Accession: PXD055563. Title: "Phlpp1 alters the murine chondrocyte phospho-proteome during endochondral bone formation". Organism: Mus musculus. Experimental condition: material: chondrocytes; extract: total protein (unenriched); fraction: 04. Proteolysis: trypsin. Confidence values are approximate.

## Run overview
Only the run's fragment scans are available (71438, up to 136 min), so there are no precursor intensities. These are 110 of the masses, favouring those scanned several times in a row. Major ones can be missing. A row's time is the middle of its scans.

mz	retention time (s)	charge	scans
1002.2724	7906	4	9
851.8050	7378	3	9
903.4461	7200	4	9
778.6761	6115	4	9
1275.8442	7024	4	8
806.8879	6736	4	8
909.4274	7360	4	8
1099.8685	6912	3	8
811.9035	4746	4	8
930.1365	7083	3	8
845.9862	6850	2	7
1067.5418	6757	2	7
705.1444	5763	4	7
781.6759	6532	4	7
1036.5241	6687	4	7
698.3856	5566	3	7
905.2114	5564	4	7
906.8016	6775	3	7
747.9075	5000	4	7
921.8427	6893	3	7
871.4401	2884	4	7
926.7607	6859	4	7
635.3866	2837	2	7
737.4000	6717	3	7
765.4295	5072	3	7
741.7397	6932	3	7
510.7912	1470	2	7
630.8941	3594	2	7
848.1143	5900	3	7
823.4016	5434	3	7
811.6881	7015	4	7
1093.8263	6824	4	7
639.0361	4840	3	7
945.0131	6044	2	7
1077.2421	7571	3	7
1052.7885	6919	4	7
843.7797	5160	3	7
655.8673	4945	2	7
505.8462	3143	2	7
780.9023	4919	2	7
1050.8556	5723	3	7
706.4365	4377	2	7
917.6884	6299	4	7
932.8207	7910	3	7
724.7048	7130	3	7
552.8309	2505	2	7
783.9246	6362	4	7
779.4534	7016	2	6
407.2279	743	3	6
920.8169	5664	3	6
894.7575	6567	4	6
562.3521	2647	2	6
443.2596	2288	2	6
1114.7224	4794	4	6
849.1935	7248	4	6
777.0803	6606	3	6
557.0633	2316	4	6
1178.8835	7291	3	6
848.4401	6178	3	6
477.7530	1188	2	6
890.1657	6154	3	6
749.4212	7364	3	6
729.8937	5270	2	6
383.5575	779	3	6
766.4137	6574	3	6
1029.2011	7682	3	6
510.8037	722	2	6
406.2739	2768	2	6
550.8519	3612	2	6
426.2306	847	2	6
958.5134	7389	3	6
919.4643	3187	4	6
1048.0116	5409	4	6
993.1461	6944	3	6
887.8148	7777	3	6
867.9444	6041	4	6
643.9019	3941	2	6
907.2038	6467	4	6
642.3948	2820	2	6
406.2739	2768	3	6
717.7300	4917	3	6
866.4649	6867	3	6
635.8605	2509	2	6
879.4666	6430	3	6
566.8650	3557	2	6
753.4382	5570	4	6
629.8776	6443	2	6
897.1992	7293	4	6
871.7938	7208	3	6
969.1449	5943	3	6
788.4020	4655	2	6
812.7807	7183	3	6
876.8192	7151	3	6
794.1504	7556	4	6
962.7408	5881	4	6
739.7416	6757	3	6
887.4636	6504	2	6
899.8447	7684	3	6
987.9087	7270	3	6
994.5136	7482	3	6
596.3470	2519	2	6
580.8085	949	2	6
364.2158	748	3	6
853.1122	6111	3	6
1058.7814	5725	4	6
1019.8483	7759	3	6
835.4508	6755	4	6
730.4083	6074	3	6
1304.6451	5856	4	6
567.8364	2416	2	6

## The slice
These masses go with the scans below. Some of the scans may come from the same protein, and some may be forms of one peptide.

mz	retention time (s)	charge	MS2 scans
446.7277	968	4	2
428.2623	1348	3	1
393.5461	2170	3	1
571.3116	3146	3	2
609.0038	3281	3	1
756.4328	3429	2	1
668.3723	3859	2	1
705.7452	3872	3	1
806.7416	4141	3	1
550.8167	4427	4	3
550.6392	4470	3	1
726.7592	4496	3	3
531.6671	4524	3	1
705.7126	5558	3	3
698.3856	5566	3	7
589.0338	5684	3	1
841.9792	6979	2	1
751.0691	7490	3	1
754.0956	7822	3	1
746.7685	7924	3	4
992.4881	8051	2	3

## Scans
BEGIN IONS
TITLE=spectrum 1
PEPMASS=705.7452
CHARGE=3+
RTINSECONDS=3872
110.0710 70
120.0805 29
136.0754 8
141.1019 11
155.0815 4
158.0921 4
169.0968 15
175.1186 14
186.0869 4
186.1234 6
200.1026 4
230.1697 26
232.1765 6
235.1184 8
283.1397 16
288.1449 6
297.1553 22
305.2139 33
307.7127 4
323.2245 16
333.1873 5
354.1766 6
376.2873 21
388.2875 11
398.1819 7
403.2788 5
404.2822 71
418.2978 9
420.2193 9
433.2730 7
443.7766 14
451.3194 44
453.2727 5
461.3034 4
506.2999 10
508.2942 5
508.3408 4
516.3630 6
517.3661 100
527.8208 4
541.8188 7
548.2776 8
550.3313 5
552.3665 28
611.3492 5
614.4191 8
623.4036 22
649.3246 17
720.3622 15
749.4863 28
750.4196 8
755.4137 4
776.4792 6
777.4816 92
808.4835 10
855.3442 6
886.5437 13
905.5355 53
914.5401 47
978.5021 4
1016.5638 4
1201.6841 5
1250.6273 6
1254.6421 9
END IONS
Assigned peaks:
imm H	110.0710
imm Y	136.0754
int. PA-28	141.1019
int. PG	155.0815
int. GQ-28	158.0921
int. PA	169.0968
int. GQ	186.0869
int. AQ	200.1026
int. HP	235.1184
int. QPG	283.1397
int. PAQ	297.1553
cleaved tag	305.2139
int. AQPG	354.1766
a1	376.2873
int. PYH	398.1819
b1	404.2822
y1	451.3194
y6^2+	453.2727
b6^2+	506.2999
y7-18^2+	508.2942
b2	517.3661
b7^2+	541.8188
y2	552.3665
b3	614.4191
y3	623.4036
a4	749.4863
b4	777.4816
y5	808.4835
a5	886.5437
y6	905.5355
b5	914.5401
y7-17	1016.5638
y9	1201.6841
Best match: (tmtpro)-VLPYHPAQPGQATK(tmtpro)
Match probability: 0.99
From: Chondroitin sulfate synthase 2 (Chpf, Q6IQX7)

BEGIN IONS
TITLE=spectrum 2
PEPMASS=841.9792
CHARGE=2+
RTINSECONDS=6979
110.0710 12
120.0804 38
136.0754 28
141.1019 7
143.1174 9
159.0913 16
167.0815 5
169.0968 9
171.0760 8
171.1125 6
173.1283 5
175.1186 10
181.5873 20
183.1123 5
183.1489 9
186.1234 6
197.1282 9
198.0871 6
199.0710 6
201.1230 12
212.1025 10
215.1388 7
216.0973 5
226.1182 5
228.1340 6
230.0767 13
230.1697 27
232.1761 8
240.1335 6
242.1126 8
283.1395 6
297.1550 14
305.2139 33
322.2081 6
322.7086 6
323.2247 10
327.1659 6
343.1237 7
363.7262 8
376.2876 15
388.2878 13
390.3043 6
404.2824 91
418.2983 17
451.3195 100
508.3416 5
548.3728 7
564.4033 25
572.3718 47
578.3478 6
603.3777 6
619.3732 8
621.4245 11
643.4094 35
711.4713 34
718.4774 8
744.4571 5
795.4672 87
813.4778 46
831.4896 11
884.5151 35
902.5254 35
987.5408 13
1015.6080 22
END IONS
Assigned peaks: -
Best match: unassigned
Some peaks fit a peptide that may have been co-isolated: (tmtpro)-VPAATSAIITNDGIGINPAQTAGNVFLK(tmtpro)/4 at m/z 841.23, with y1 451.3195, y2 564.4033, b3 572.3718, b4 643.4094, y3 711.4713, b5 744.4571, b6 831.4896, b7 902.5254, b8 1015.6080

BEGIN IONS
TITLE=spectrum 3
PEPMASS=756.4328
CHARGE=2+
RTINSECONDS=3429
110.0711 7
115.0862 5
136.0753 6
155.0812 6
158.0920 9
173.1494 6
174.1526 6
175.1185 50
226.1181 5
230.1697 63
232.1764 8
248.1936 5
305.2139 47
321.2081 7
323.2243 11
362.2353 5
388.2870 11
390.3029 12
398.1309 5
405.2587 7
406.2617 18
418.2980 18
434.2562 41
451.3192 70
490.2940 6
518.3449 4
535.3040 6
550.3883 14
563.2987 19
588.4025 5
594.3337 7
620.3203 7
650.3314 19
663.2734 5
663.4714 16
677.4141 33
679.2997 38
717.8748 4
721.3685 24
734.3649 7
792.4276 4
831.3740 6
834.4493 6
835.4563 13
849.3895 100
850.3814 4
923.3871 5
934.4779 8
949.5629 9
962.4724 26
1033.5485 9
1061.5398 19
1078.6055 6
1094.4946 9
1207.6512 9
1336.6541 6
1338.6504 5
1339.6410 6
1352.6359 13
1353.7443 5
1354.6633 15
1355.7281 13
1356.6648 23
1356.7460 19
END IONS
Assigned peaks:
cleaved tag	305.2139
a1	406.2617
b1	434.2562
y1	451.3192
a2	535.3040
y2	550.3883
b2	563.2987
b3	620.3203
y3	663.4714
b4	734.3649
b5-18	831.3740
b5	849.3895
a6	934.4779
y6	949.5629
b6	962.4724
a7	1033.5485
b7	1061.5398
y7	1078.6055
Best match: (tmtpro)-EEGNDLVK(tmtpro)
Match probability: 0.99
From: Mitochondrial import receptor subunit TOM34 (Tomm34, Q9CYG7)

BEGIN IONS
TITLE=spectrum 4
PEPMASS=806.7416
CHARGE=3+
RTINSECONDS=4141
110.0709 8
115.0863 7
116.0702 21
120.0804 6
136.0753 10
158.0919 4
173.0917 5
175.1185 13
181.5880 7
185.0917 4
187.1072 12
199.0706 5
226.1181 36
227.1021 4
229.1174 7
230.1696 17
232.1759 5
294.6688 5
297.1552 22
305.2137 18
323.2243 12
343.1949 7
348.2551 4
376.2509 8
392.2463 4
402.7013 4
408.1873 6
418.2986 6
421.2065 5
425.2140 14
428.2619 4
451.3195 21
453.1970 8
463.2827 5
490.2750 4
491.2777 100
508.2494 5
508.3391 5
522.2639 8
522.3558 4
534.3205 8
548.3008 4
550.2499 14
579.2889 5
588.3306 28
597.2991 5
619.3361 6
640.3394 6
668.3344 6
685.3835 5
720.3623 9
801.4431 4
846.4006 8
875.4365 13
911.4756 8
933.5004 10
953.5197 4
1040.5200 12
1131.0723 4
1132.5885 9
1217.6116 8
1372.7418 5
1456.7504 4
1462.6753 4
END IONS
Assigned peaks:
y1	116.0702
y2	187.1072
int. PQA	297.1552
cleaved tag	305.2137
int. TAAV	343.1949
a1	348.2551
b1	376.2509
int. PPPE	421.2065
int. QAPQ	425.2140
int. PPEE	453.1970
a2	463.2827
b2	491.2777
int. PQAPQ	522.2639
int. PPPEE	550.2499
b3	588.3306
int. PQAQTA	597.2991
b4	685.3835
b6	911.4756
b7	1040.5200
Best match: (tmtpro)-ADPPPEEPQAPQAQTAAVEAP
Match probability: 0.90
From: Protein Wiz (Wiz, O88286)

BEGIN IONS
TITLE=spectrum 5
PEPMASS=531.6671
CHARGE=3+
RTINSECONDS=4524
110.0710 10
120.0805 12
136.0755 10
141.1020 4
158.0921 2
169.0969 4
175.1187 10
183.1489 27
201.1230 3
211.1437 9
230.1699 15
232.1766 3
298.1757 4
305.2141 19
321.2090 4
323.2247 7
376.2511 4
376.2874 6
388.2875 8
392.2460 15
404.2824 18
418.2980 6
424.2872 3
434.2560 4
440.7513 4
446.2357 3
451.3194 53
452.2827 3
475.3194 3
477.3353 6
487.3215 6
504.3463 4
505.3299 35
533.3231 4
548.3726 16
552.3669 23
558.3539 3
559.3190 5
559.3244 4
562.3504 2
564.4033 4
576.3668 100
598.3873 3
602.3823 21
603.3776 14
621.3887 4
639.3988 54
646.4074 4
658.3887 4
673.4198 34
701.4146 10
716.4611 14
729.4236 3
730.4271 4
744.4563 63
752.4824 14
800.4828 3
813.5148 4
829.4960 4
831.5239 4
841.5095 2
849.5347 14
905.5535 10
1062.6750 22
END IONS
Assigned peaks:
int. AP-28	141.1020
int. AP	169.0969
int. PL-28	183.1489
int. LS	201.1230
int. PL	211.1437
int. PLS	298.1757
cleaved tag	305.2141
b1	392.2460
y1	451.3194
a2	477.3353
b2-18	487.3215
b2	505.3299
a3	548.3726
y2	552.3669
b3-18	558.3539
b3	576.3668
y3-18	621.3887
y3	639.3988
b4	673.4198
a5	716.4611
b5	744.4563
y4	752.4824
a6	813.5148
y5-18	831.5239
b6	841.5095
y5	849.5347
Best match: (tmtpro)-SLAPAPLSTK(tmtpro)
Match probability: 0.99
From: Pituitary homeobox 1 (Pitx1, P70314)

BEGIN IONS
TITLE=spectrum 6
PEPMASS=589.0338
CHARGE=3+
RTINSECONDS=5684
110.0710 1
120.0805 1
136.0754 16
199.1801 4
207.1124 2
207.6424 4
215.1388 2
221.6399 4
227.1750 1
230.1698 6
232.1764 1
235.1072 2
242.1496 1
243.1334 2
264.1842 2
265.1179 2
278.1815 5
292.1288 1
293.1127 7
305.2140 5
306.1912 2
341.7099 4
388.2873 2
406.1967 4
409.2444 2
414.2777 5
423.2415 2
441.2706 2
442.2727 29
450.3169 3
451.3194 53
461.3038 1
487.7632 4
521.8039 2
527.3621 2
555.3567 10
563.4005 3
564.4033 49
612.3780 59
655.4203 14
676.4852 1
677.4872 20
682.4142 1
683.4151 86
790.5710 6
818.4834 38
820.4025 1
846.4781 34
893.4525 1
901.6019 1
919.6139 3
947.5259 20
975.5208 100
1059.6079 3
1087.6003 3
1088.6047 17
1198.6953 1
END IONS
Assigned peaks:
imm H	110.0710
imm Y	136.0754
int. LL-28	199.1801
int. AY-28	207.1124
int. EL-28	215.1388
b1^2+	221.6399
int. LL	227.1750
int. AY	235.1072
int. LGA	242.1496
int. EL	243.1334
int. YE-28	265.1179
b2^2+	278.1815
int. GAY	292.1288
int. YE	293.1127
cleaved tag	305.2140
int. YEL	406.1967
a1	414.2777
b1	442.2727
y1	451.3194
a2	527.3621
b2	555.3567
y2	564.4033
b3	612.3780
a4	655.4203
y3	677.4872
b4	683.4151
y4	790.5710
a5	818.4834
b5	846.4781
y5-18	901.6019
y5	919.6139
a6	947.5259
b6	975.5208
b7	1088.6047
Best match: (tmtpro)-HLGAYELLLK(tmtpro)
Match probability: 0.99
From: Inter-alpha-trypsin inhibitor heavy chain H4 (ITIH4, Q3T052, Bos taurus), a common contaminant

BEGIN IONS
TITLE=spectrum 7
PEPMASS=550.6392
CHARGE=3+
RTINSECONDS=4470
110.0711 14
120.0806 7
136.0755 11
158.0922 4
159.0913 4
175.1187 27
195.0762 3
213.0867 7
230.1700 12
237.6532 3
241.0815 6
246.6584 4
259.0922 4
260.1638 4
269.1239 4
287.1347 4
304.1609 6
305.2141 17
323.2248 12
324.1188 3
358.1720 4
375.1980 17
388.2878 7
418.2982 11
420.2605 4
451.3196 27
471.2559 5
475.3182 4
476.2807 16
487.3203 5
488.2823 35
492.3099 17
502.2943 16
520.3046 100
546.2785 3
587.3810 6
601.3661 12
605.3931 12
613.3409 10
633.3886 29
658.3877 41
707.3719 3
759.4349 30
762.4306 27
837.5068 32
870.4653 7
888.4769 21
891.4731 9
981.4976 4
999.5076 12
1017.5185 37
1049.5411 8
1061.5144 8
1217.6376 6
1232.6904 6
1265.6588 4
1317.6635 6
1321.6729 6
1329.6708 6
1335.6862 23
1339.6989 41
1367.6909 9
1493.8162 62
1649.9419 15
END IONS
Assigned peaks:
y1-17	158.0922
y1	175.1187
int. EE-18	241.0815
int. EE	259.0922
y2-17	287.1347
y2	304.1609
cleaved tag	305.2141
y3-17	358.1720
y3	375.1980
y4-17	471.2559
y4	488.2823
a2	492.3099
b2-18	502.2943
b2	520.3046
y5	601.3661
a3	605.3931
b3	633.3886
y6	658.3877
y7	759.4349
b4	762.4306
y8-18	870.4653
y8	888.4769
b5	891.4731
y9-18	999.5076
y9	1017.5185
b7	1049.5411
Best match: (tmtpro)-NTIEETGILAER
Match probability: 0.99
From: Laminin subunit gamma-1 (Lamc1, P02468)

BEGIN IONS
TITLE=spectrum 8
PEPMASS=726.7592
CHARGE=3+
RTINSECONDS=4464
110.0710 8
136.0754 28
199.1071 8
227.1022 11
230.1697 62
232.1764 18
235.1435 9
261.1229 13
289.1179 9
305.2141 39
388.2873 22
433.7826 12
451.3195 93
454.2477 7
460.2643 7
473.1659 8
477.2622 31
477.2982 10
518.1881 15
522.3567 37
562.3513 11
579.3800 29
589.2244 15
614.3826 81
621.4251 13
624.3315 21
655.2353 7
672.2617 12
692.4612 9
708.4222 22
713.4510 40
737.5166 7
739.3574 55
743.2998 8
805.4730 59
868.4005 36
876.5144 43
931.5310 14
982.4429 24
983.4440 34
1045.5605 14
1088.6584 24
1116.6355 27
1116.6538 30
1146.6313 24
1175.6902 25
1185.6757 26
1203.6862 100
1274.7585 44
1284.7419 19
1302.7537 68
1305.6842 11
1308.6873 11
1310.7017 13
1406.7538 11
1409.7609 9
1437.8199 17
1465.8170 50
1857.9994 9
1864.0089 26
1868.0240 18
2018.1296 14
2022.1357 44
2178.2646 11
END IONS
Assigned peaks:
imm Y	136.0754
cleaved tag	305.2141
b2^2+	433.7826
y1	451.3195
b3^2+	477.2982
y2	614.3826
y3	713.4510
b1	737.5166
y4	876.5144
a4	1088.6584
b4	1116.6538
a5	1175.6902
b5-18	1185.6757
b5	1203.6862
a6	1274.7585
b6-18	1284.7419
b6	1302.7537
a7	1437.8199
b7	1465.8170
parent	2178.2646
Best match: (tmtpro)-K(tmtpro)ESYSVYVYK(tmtpro)
Match probability: 0.99
From: Histone H2B type 1-C/E/G (H2bc4, Q6ZWY9) (or a close relative)
Apparently also in the isolation window: (tmtpro)-GDFDENLNYPEQK(tmtpro)/3 at m/z 726.37, with b2 477.2622, y2 579.3800, b3 624.3315, y3 708.4222, b4 739.3574, y4 805.4730, b5 868.4005, b6 982.4429

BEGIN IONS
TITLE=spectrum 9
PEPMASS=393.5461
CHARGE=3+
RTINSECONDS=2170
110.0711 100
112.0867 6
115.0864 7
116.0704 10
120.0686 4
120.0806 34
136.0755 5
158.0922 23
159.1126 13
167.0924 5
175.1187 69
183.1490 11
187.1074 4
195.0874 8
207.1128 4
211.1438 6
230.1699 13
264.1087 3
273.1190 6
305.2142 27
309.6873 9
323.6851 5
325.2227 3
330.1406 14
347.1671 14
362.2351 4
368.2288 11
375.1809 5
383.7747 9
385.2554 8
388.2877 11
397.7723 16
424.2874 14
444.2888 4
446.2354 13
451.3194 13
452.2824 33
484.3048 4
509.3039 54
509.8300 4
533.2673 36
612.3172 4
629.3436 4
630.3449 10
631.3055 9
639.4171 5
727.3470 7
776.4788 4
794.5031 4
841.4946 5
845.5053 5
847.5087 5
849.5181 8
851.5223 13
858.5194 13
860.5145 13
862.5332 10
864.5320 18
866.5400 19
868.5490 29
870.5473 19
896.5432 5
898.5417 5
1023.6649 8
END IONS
Assigned peaks:
imm H	110.0711
imm R-17	112.0867
imm F	120.0806
y1-17	158.0922
int. SV-28	159.1126
int. GH-28	167.0924
y1	175.1187
int. SV	187.1074
int. GH	195.0874
y2-17	273.1190
cleaved tag	305.2142
b3^2+	323.6851
y3-17	330.1406
y3	347.1671
a1	424.2874
y4	446.2354
b1	452.2824
b2	509.3039
y5	533.2673
y7	727.3470
Best match: (tmtpro)-FGHSVGDR
Match probability: 0.99
From: Inter-alpha-trypsin inhibitor heavy chain H4 (ITIH4, Q3T052, Bos taurus), a common contaminant

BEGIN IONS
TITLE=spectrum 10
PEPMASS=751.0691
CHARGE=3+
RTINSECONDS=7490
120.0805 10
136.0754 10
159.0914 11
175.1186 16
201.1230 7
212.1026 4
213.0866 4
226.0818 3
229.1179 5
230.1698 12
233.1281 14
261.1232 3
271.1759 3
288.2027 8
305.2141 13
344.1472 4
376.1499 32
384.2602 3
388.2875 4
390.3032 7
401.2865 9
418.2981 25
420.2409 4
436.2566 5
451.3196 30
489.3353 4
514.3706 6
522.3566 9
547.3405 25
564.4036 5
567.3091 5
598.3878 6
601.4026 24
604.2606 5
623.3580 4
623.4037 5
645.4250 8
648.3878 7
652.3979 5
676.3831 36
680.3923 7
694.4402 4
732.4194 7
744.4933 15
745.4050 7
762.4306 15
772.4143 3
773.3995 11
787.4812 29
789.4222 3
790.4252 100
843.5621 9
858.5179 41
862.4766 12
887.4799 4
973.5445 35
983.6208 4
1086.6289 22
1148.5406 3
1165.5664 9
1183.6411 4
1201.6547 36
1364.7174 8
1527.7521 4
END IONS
Assigned peaks:
imm Y	136.0754
imm W	159.0914
y1	175.1186
int. SI	201.1230
int. NP	212.1026
int. DL	229.1179
int. PY-28	233.1281
int. PY	261.1232
y2-17	271.1759
y2	288.2027
cleaved tag	305.2141
int. DLD	344.1472
int. PYD	376.1499
y3-17	384.2602
a1	390.3032
y3	401.2865
b1	418.2981
y4	514.3706
b2	547.3405
y5	601.4026
int. PYDLD	604.2606
a3	648.3878
b3	676.3831
a4	762.4306
b4-18	772.4143
b4-17	773.3995
y6	787.4812
b4	790.4252
y7	858.5179
b5	887.4799
y8	973.5445
y9	1086.6289
b7-17	1148.5406
b7	1165.5664
y10-18	1183.6411
y10	1201.6547
y11	1364.7174
Best match: (tmtpro)-LEENPYDLDAWSILIR
Match probability: 0.99
From: Cleavage stimulation factor subunit 3 (Cstf3, Q99LI7)

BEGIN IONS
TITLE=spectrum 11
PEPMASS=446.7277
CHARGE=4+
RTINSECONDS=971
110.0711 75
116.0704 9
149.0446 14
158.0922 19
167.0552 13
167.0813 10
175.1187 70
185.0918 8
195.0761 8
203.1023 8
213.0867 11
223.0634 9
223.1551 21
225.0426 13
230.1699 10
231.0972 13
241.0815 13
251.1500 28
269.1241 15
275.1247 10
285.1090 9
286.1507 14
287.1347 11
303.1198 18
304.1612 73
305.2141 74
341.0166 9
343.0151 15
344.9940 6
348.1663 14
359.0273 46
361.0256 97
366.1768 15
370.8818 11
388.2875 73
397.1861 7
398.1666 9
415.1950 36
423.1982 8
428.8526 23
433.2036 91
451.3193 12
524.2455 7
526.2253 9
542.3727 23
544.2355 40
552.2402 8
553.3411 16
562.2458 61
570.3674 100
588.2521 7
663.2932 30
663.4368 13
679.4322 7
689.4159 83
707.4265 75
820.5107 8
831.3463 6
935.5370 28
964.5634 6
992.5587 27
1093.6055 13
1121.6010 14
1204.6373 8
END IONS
Assigned peaks:
imm H	110.0711
y1-17	158.0922
y1	175.1187
int. ET-28	203.1023
int. ET-18	213.0867
int. HL-28	223.1551
int. ET	231.0972
int. HL	251.1500
int. HH	275.1247
y2-18	286.1507
y2-17	287.1347
y2	304.1612
cleaved tag	305.2141
int. HLD	366.1768
y3-18	415.1950
int. HLDG	423.1982
y3	433.2036
a2	542.3727
y4-18	544.2355
b2-17	553.3411
y4	562.2458
b2	570.3674
y5	663.2932
a3	679.4322
b3-18	689.4159
b3	707.4265
b4	820.5107
y7-18	831.3463
b5	935.5370
a6	964.5634
b6	992.5587
a7	1093.6055
b7	1121.6010
b8-18	1204.6373
Best match: K(tmtpro)HHLDGETEEER
Match probability: 0.99
From: Glutathione S-transferase Mu 1 (Gstm1, P10649)

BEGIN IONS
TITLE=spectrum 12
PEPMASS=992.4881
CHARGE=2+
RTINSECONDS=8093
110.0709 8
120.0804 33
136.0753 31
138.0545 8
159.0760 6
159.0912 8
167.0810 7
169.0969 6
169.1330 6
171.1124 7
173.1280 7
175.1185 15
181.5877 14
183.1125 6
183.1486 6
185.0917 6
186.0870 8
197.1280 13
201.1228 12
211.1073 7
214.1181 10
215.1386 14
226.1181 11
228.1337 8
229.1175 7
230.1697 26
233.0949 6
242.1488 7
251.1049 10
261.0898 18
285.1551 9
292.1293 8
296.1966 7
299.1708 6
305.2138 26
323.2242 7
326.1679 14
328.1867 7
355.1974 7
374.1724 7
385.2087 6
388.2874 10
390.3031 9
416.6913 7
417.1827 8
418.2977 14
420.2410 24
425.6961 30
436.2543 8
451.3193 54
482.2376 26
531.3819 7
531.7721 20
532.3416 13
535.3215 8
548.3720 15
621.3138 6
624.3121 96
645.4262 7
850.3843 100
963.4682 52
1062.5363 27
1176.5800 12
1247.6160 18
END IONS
Assigned peaks:
y2-18	233.0949
y2	251.1049
int. VNA	285.1551
int. NAI	299.1708
cleaved tag	305.2138
int. DIV	328.1867
int. IME	374.1724
b1	420.2410
b3	621.3138
b5	850.3843
b6	963.4682
b7	1062.5363
b8	1176.5800
b9	1247.6160
Best match: (tmtpro)-N(deam)NSNDIVNAIMELTM
Match probability: 0.95
From: Nascent polypeptide-associated complex subunit alpha (Naca, Q60817)

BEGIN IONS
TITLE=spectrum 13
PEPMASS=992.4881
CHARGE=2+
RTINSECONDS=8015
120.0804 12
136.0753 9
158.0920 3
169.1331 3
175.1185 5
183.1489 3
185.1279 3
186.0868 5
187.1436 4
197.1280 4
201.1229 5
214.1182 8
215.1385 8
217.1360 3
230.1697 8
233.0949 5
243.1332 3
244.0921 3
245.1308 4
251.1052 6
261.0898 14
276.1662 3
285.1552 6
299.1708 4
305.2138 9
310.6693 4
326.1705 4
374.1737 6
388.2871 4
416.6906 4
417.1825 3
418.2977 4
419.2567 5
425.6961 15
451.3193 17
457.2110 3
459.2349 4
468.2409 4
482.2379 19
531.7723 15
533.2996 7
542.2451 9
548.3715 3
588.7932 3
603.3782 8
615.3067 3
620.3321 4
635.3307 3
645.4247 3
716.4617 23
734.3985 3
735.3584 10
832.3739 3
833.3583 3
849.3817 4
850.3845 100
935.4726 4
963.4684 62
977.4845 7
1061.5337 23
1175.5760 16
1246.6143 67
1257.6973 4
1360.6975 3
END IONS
Same precursor as scan 12. A modification may sit on another residue here, which would move the fragments between the two sites. The peaks in common include scan 12's b5, b6 and y2.
Assigned peaks:
y2-18	233.0949
y2	251.1052
int. VNA	285.1552
int. NAI	299.1708
cleaved tag	305.2138
int. IME	374.1737
b1	419.2567
b2	533.2996
b3	620.3321
b4	735.3584
b5-18	832.3739
b5-17	833.3583
b5	850.3845
a6	935.4726
b6	963.4684
b10	1360.6975
Best match: (tmtpro)-NNSN(deam)DIVNAIMELTM
Match probability: 0.99
From: Nascent polypeptide-associated complex subunit alpha (Naca, Q60817)

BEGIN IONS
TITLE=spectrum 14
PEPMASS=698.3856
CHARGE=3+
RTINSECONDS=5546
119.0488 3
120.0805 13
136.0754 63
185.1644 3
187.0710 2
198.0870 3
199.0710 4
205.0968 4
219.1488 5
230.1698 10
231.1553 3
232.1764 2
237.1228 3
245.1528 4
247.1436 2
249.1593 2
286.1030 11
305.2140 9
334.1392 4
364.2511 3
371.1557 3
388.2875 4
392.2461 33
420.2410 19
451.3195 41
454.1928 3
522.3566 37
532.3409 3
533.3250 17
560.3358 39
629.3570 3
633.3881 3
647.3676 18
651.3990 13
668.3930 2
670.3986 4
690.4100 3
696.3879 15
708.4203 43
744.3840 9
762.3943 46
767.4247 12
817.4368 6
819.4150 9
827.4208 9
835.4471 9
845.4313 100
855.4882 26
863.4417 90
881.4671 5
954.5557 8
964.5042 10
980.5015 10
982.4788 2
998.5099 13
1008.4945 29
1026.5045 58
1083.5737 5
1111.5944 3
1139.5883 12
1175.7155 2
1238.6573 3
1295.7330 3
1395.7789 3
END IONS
Assigned peaks:
imm F	120.0805
imm Y	136.0754
int. GE	187.0710
int. FG	205.0968
int. VF-28	219.1488
int. VF	247.1436
cleaved tag	305.2140
int. FGE	334.1392
a1	364.2511
int. PASD	371.1557
b1	392.2461
y1	451.3195
y2	522.3566
a3	532.3409
b3	560.3358
b4-18	629.3570
y3-18	633.3881
b4	647.3676
y3	651.3990
y4-18	690.4100
y4	708.4203
b5-18	744.3840
b5	762.3943
a6	835.4471
b6-18	845.4313
y5	855.4882
b6	863.4417
y6	954.5557
a7	998.5099
b7-18	1008.4945
b7	1026.5045
a8	1111.5944
b8	1139.5883
b9	1238.6573
Best match: (tmtpro)-SPASDTYIVFGEAK(tmtpro)
Match probability: 0.99
From: Nascent polypeptide-associated complex subunit alpha (Naca, Q60817)

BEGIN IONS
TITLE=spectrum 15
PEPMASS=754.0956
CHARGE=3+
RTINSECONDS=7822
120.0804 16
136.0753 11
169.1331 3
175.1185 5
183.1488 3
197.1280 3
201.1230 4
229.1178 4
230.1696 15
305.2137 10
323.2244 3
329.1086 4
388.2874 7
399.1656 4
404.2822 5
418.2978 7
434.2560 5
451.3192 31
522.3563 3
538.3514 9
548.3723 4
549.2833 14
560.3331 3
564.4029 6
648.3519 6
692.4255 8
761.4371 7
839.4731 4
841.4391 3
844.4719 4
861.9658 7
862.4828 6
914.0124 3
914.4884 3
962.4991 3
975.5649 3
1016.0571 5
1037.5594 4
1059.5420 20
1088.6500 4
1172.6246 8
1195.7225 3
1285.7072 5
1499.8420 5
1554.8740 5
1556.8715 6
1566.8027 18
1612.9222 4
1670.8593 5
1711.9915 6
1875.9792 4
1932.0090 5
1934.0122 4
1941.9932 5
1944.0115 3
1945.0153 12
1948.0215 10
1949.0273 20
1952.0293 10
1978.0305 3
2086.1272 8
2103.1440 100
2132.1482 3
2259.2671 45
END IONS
Assigned peaks:
cleaved tag	305.2137
b1	434.2560
y1	451.3192
y2	538.3514
b2	549.2833
b3	648.3519
b4	761.4371
b5-18	844.4719
b5	862.4828
y14^2+	914.0124
b6	975.5649
y7	1059.5420
b7	1088.6500
y8	1172.6246
y9	1285.7072
y11	1499.8420
y12	1612.9222
y13	1711.9915
Best match: (tmtpro)-EDVLTLLLPVMGDSK(tmtpro) plus a sodium ion in place of a proton (+21.982 Da), site not determined
Match probability: 0.90
From: 26S proteasome non-ATPase regulatory subunit 2 (Psmd2, Q8VDM4)

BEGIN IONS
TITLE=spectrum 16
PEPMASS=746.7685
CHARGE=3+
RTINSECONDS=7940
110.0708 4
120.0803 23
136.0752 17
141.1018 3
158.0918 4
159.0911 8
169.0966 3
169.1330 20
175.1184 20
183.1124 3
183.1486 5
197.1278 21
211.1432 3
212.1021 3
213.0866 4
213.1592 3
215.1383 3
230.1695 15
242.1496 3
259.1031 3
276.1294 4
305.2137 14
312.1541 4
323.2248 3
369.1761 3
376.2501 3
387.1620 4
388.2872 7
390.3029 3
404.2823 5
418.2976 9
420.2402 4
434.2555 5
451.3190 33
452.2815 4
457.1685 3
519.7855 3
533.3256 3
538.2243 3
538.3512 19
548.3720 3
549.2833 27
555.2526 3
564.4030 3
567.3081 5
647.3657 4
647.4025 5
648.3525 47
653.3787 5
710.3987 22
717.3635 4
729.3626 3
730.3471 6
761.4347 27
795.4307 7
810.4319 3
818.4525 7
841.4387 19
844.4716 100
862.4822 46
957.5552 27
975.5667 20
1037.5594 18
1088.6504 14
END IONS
Relative to scan 15, the neutral mass is about 21.98 Da lighter. The peaks in common include scan 15's b2, b3, b4, b5, b6, b7, y1 and y2. Shifted by that mass: scan 15's y7 to 1037.5594.
Assigned peaks:
int. PV-28	169.1330
int. LP-28	183.1486
int. PV	197.1278
int. LP	211.1432
int. VL	213.1592
int. LT	215.1383
cleaved tag	305.2137
b1	434.2555
y1	451.3190
y2	538.3512
b2	549.2833
y8-17^2+	567.3081
b3	648.3525
y3	653.3787
y4	710.3987
b4	761.4347
y5	841.4387
b5-18	844.4716
b5	862.4822
b6-18	957.5552
b6	975.5667
y7	1037.5594
b7	1088.6504
Best match: (tmtpro)-EDVLTLLLPVMGDSK(tmtpro)
Match probability: 0.99
From: 26S proteasome non-ATPase regulatory subunit 2 (Psmd2, Q8VDM4)

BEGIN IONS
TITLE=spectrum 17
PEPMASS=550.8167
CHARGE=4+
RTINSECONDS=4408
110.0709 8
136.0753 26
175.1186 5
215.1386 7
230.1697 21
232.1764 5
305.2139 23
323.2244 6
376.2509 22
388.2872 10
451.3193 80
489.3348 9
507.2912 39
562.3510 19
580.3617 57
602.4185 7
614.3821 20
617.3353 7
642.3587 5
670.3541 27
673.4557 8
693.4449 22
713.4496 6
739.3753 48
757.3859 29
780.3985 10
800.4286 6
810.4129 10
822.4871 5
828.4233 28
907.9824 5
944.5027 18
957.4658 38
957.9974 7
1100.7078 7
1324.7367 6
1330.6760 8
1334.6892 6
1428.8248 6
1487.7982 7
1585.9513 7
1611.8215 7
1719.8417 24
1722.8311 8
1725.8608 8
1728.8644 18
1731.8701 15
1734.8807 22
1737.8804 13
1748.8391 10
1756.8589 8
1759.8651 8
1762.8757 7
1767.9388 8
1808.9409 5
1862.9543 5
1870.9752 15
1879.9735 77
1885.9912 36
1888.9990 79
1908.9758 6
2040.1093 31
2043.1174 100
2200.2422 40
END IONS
Assigned peaks:
imm Y	136.0753
cleaved tag	305.2139
y1	451.3193
y2	614.3821
y3	713.4496
b6	1324.7367
b7	1487.7982
parent	2200.2422
Best match: (tmtpro)-K(tmtpro)ESYSVYVYK(tmtpro) plus a sodium ion in place of a proton (+21.982 Da), site not determined
Match probability: 0.40
Close rivals: something unlisted (confidence 0.60)
From: Histone H2B type 1-C/E/G (H2bc4, Q6ZWY9) (or a close relative), if the peptide is right

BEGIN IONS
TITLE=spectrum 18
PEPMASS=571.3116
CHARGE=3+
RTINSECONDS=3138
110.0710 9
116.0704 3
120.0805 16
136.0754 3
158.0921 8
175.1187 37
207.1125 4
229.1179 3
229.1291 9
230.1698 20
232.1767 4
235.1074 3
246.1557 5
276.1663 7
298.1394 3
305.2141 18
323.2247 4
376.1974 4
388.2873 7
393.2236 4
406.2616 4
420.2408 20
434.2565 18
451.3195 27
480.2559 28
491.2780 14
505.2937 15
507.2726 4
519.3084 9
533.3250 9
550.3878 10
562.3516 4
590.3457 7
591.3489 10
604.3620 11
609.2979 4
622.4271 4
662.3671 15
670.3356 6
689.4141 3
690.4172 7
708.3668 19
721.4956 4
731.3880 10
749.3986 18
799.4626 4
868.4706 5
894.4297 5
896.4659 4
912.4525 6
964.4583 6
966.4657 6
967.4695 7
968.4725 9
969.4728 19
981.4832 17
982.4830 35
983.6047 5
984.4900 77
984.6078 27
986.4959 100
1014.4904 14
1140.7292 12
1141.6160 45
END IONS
Assigned peaks: -
Best match: unidentified

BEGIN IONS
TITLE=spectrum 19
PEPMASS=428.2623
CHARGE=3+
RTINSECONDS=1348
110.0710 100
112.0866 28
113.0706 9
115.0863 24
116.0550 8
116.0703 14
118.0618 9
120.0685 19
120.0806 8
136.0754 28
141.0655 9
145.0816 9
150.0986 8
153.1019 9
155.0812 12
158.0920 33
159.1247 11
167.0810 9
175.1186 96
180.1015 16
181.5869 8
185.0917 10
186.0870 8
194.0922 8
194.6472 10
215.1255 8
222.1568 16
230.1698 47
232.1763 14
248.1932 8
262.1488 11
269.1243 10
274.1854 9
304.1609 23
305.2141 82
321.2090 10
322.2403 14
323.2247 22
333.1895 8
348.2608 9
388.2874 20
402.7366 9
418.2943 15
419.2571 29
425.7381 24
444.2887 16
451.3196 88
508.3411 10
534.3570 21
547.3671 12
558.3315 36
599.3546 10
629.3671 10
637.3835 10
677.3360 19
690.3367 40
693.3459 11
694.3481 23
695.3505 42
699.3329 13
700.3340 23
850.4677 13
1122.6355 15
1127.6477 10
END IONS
Assigned peaks: -
Best match: unidentified

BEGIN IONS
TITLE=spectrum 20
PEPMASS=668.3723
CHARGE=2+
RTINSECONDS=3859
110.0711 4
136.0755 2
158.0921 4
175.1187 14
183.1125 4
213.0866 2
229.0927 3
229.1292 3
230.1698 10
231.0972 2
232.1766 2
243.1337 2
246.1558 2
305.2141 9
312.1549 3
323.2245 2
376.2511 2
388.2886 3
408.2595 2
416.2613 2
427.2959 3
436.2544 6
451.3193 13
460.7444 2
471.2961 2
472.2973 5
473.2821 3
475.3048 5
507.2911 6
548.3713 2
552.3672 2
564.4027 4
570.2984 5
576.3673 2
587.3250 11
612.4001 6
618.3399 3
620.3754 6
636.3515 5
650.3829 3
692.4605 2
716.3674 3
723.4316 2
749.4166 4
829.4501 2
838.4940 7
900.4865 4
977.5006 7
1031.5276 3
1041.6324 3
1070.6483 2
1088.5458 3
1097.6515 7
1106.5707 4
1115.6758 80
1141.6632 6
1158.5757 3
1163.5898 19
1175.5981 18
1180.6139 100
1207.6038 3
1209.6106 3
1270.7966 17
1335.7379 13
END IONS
Assigned peaks:
y1-17	158.0921
y1	175.1187
y2-17	229.1292
y2	246.1558
cleaved tag	305.2141
a1	408.2595
y4	416.2613
b1	436.2544
y5	473.2821
b2	507.2911
y6-17	570.2984
y6	587.3250
b3	620.3754
y7	716.3674
b4	749.4166
y8	829.4501
y9	900.4865
b7	977.5006
parent	1335.7379
Best match: (tmtpro)-MALENGGLAR
Match probability: 0.99
From: Inter-alpha-trypsin inhibitor heavy chain H4 (ITIH4, Q3T052, Bos taurus), a common contaminant

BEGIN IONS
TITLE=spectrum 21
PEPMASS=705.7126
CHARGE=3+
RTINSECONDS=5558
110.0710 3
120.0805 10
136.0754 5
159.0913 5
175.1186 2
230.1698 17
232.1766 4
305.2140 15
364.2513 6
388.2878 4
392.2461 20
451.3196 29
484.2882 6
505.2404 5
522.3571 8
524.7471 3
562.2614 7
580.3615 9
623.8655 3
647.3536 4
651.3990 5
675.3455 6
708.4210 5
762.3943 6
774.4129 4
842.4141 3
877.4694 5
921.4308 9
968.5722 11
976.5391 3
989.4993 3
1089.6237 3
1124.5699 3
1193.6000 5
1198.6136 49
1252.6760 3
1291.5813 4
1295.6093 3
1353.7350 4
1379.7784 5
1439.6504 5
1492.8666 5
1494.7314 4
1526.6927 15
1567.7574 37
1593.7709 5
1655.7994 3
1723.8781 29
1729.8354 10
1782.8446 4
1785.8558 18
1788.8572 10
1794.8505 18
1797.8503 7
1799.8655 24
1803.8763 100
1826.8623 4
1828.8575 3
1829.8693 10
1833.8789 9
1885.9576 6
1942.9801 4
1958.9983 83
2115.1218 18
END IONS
Assigned peaks: -
Best match: not identified

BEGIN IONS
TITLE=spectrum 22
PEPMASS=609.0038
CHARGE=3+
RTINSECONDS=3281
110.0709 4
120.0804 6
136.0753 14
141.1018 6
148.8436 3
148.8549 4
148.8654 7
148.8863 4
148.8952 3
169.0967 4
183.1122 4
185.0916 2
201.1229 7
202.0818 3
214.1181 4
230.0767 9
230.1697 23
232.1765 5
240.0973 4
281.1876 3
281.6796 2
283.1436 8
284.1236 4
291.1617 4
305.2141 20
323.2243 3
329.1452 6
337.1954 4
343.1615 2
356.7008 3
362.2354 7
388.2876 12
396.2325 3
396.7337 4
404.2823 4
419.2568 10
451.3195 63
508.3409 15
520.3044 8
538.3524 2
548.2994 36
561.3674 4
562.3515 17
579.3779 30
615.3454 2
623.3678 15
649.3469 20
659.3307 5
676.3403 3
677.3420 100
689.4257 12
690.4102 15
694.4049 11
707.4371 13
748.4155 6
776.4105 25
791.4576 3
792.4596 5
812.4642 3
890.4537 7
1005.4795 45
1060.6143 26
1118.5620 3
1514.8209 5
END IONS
Assigned peaks:
int. ND-28	202.0818
int. VN	214.1181
int. ND	230.0767
y2-17^2+	281.6796
cleaved tag	305.2141
int. VND	329.1452
int. EVN	343.1615
b1	362.2354
b2	419.2568
y1	451.3195
a3	520.3044
b3	548.2994
y2-18	561.3674
y2-17	562.3515
y2	579.3779
a4	649.3469
b4-18	659.3307
b4	677.3420
y3-18	689.4257
y3-17	690.4102
y3	707.4371
a5	748.4155
b5	776.4105
b6	890.4537
b7	1005.4795
b8	1118.5620
Best match: (tmtpro)-GGEEVNDLQQK(tmtpro)
Match probability: 0.99
From: Protein Wiz (Wiz, O88286)

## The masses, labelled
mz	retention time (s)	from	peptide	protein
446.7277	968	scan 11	K(tmtpro)HHLDGETEEER	Gstm1
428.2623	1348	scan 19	unlabelled	-
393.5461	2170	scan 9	(tmtpro)-FGHSVGDR	ITIH4 of Bos taurus, a contaminant
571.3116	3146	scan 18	unlabelled	-
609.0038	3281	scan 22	(tmtpro)-GGEEVNDLQQK(tmtpro)	Wiz
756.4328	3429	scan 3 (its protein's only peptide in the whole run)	(tmtpro)-EEGNDLVK(tmtpro)	Tomm34 (rests on one peptide)
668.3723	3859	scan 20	(tmtpro)-MALENGGLAR	ITIH4 of Bos taurus, a contaminant
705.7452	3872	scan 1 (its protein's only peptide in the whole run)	(tmtpro)-VLPYHPAQPGQATK(tmtpro)	Chpf (rests on one peptide)
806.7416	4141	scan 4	(tmtpro)-ADPPPEEPQAPQAQTAAVEAP	Wiz
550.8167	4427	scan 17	(tmtpro)-K(tmtpro)ESYSVYVYK(tmtpro), carrying a sodium ion in place of a proton (+21.982 Da) at an undetermined site (only a guess)	H2bc4 (or a close relative), if the peptide is right
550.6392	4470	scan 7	(tmtpro)-NTIEETGILAER	Lamc1
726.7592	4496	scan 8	(tmtpro)-K(tmtpro)ESYSVYVYK(tmtpro)	H2bc4 (or a close relative)
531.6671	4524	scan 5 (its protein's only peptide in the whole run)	(tmtpro)-SLAPAPLSTK(tmtpro)	Pitx1 (rests on one peptide)
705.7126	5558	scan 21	unlabelled	-
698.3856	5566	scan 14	(tmtpro)-SPASDTYIVFGEAK(tmtpro)	Naca
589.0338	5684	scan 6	(tmtpro)-HLGAYELLLK(tmtpro)	ITIH4 of Bos taurus, a contaminant
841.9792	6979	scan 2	unlabelled	-
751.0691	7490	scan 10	(tmtpro)-LEENPYDLDAWSILIR	Cstf3
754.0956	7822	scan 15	(tmtpro)-EDVLTLLLPVMGDSK(tmtpro) plus a sodium ion in place of a proton (+21.982 Da), site not determined	Psmd2
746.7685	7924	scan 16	(tmtpro)-EDVLTLLLPVMGDSK(tmtpro)	Psmd2
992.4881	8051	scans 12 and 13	(tmtpro)-NNSN(deam)DIVNAIMELTM	Naca

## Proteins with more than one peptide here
- Scans 4 and 22: 2 peptides of Protein Wiz (Wiz, O88286). These scans cover residues 1583-1593 and 1664-1684 of its 1684 residues.
- Scans 6, 9 and 20: 3 peptides of Inter-alpha-trypsin inhibitor heavy chain H4 (ITIH4, Q3T052, Bos taurus), a common contaminant. These scans cover residues 154-163, 430-439 and 626-633 of its 916 residues.
- Scans 12, 13 and 14: 2 peptides of Nascent polypeptide-associated complex subunit alpha (Naca, Q60817). These scans cover residues 114-127 and 201-215 of its 215 residues.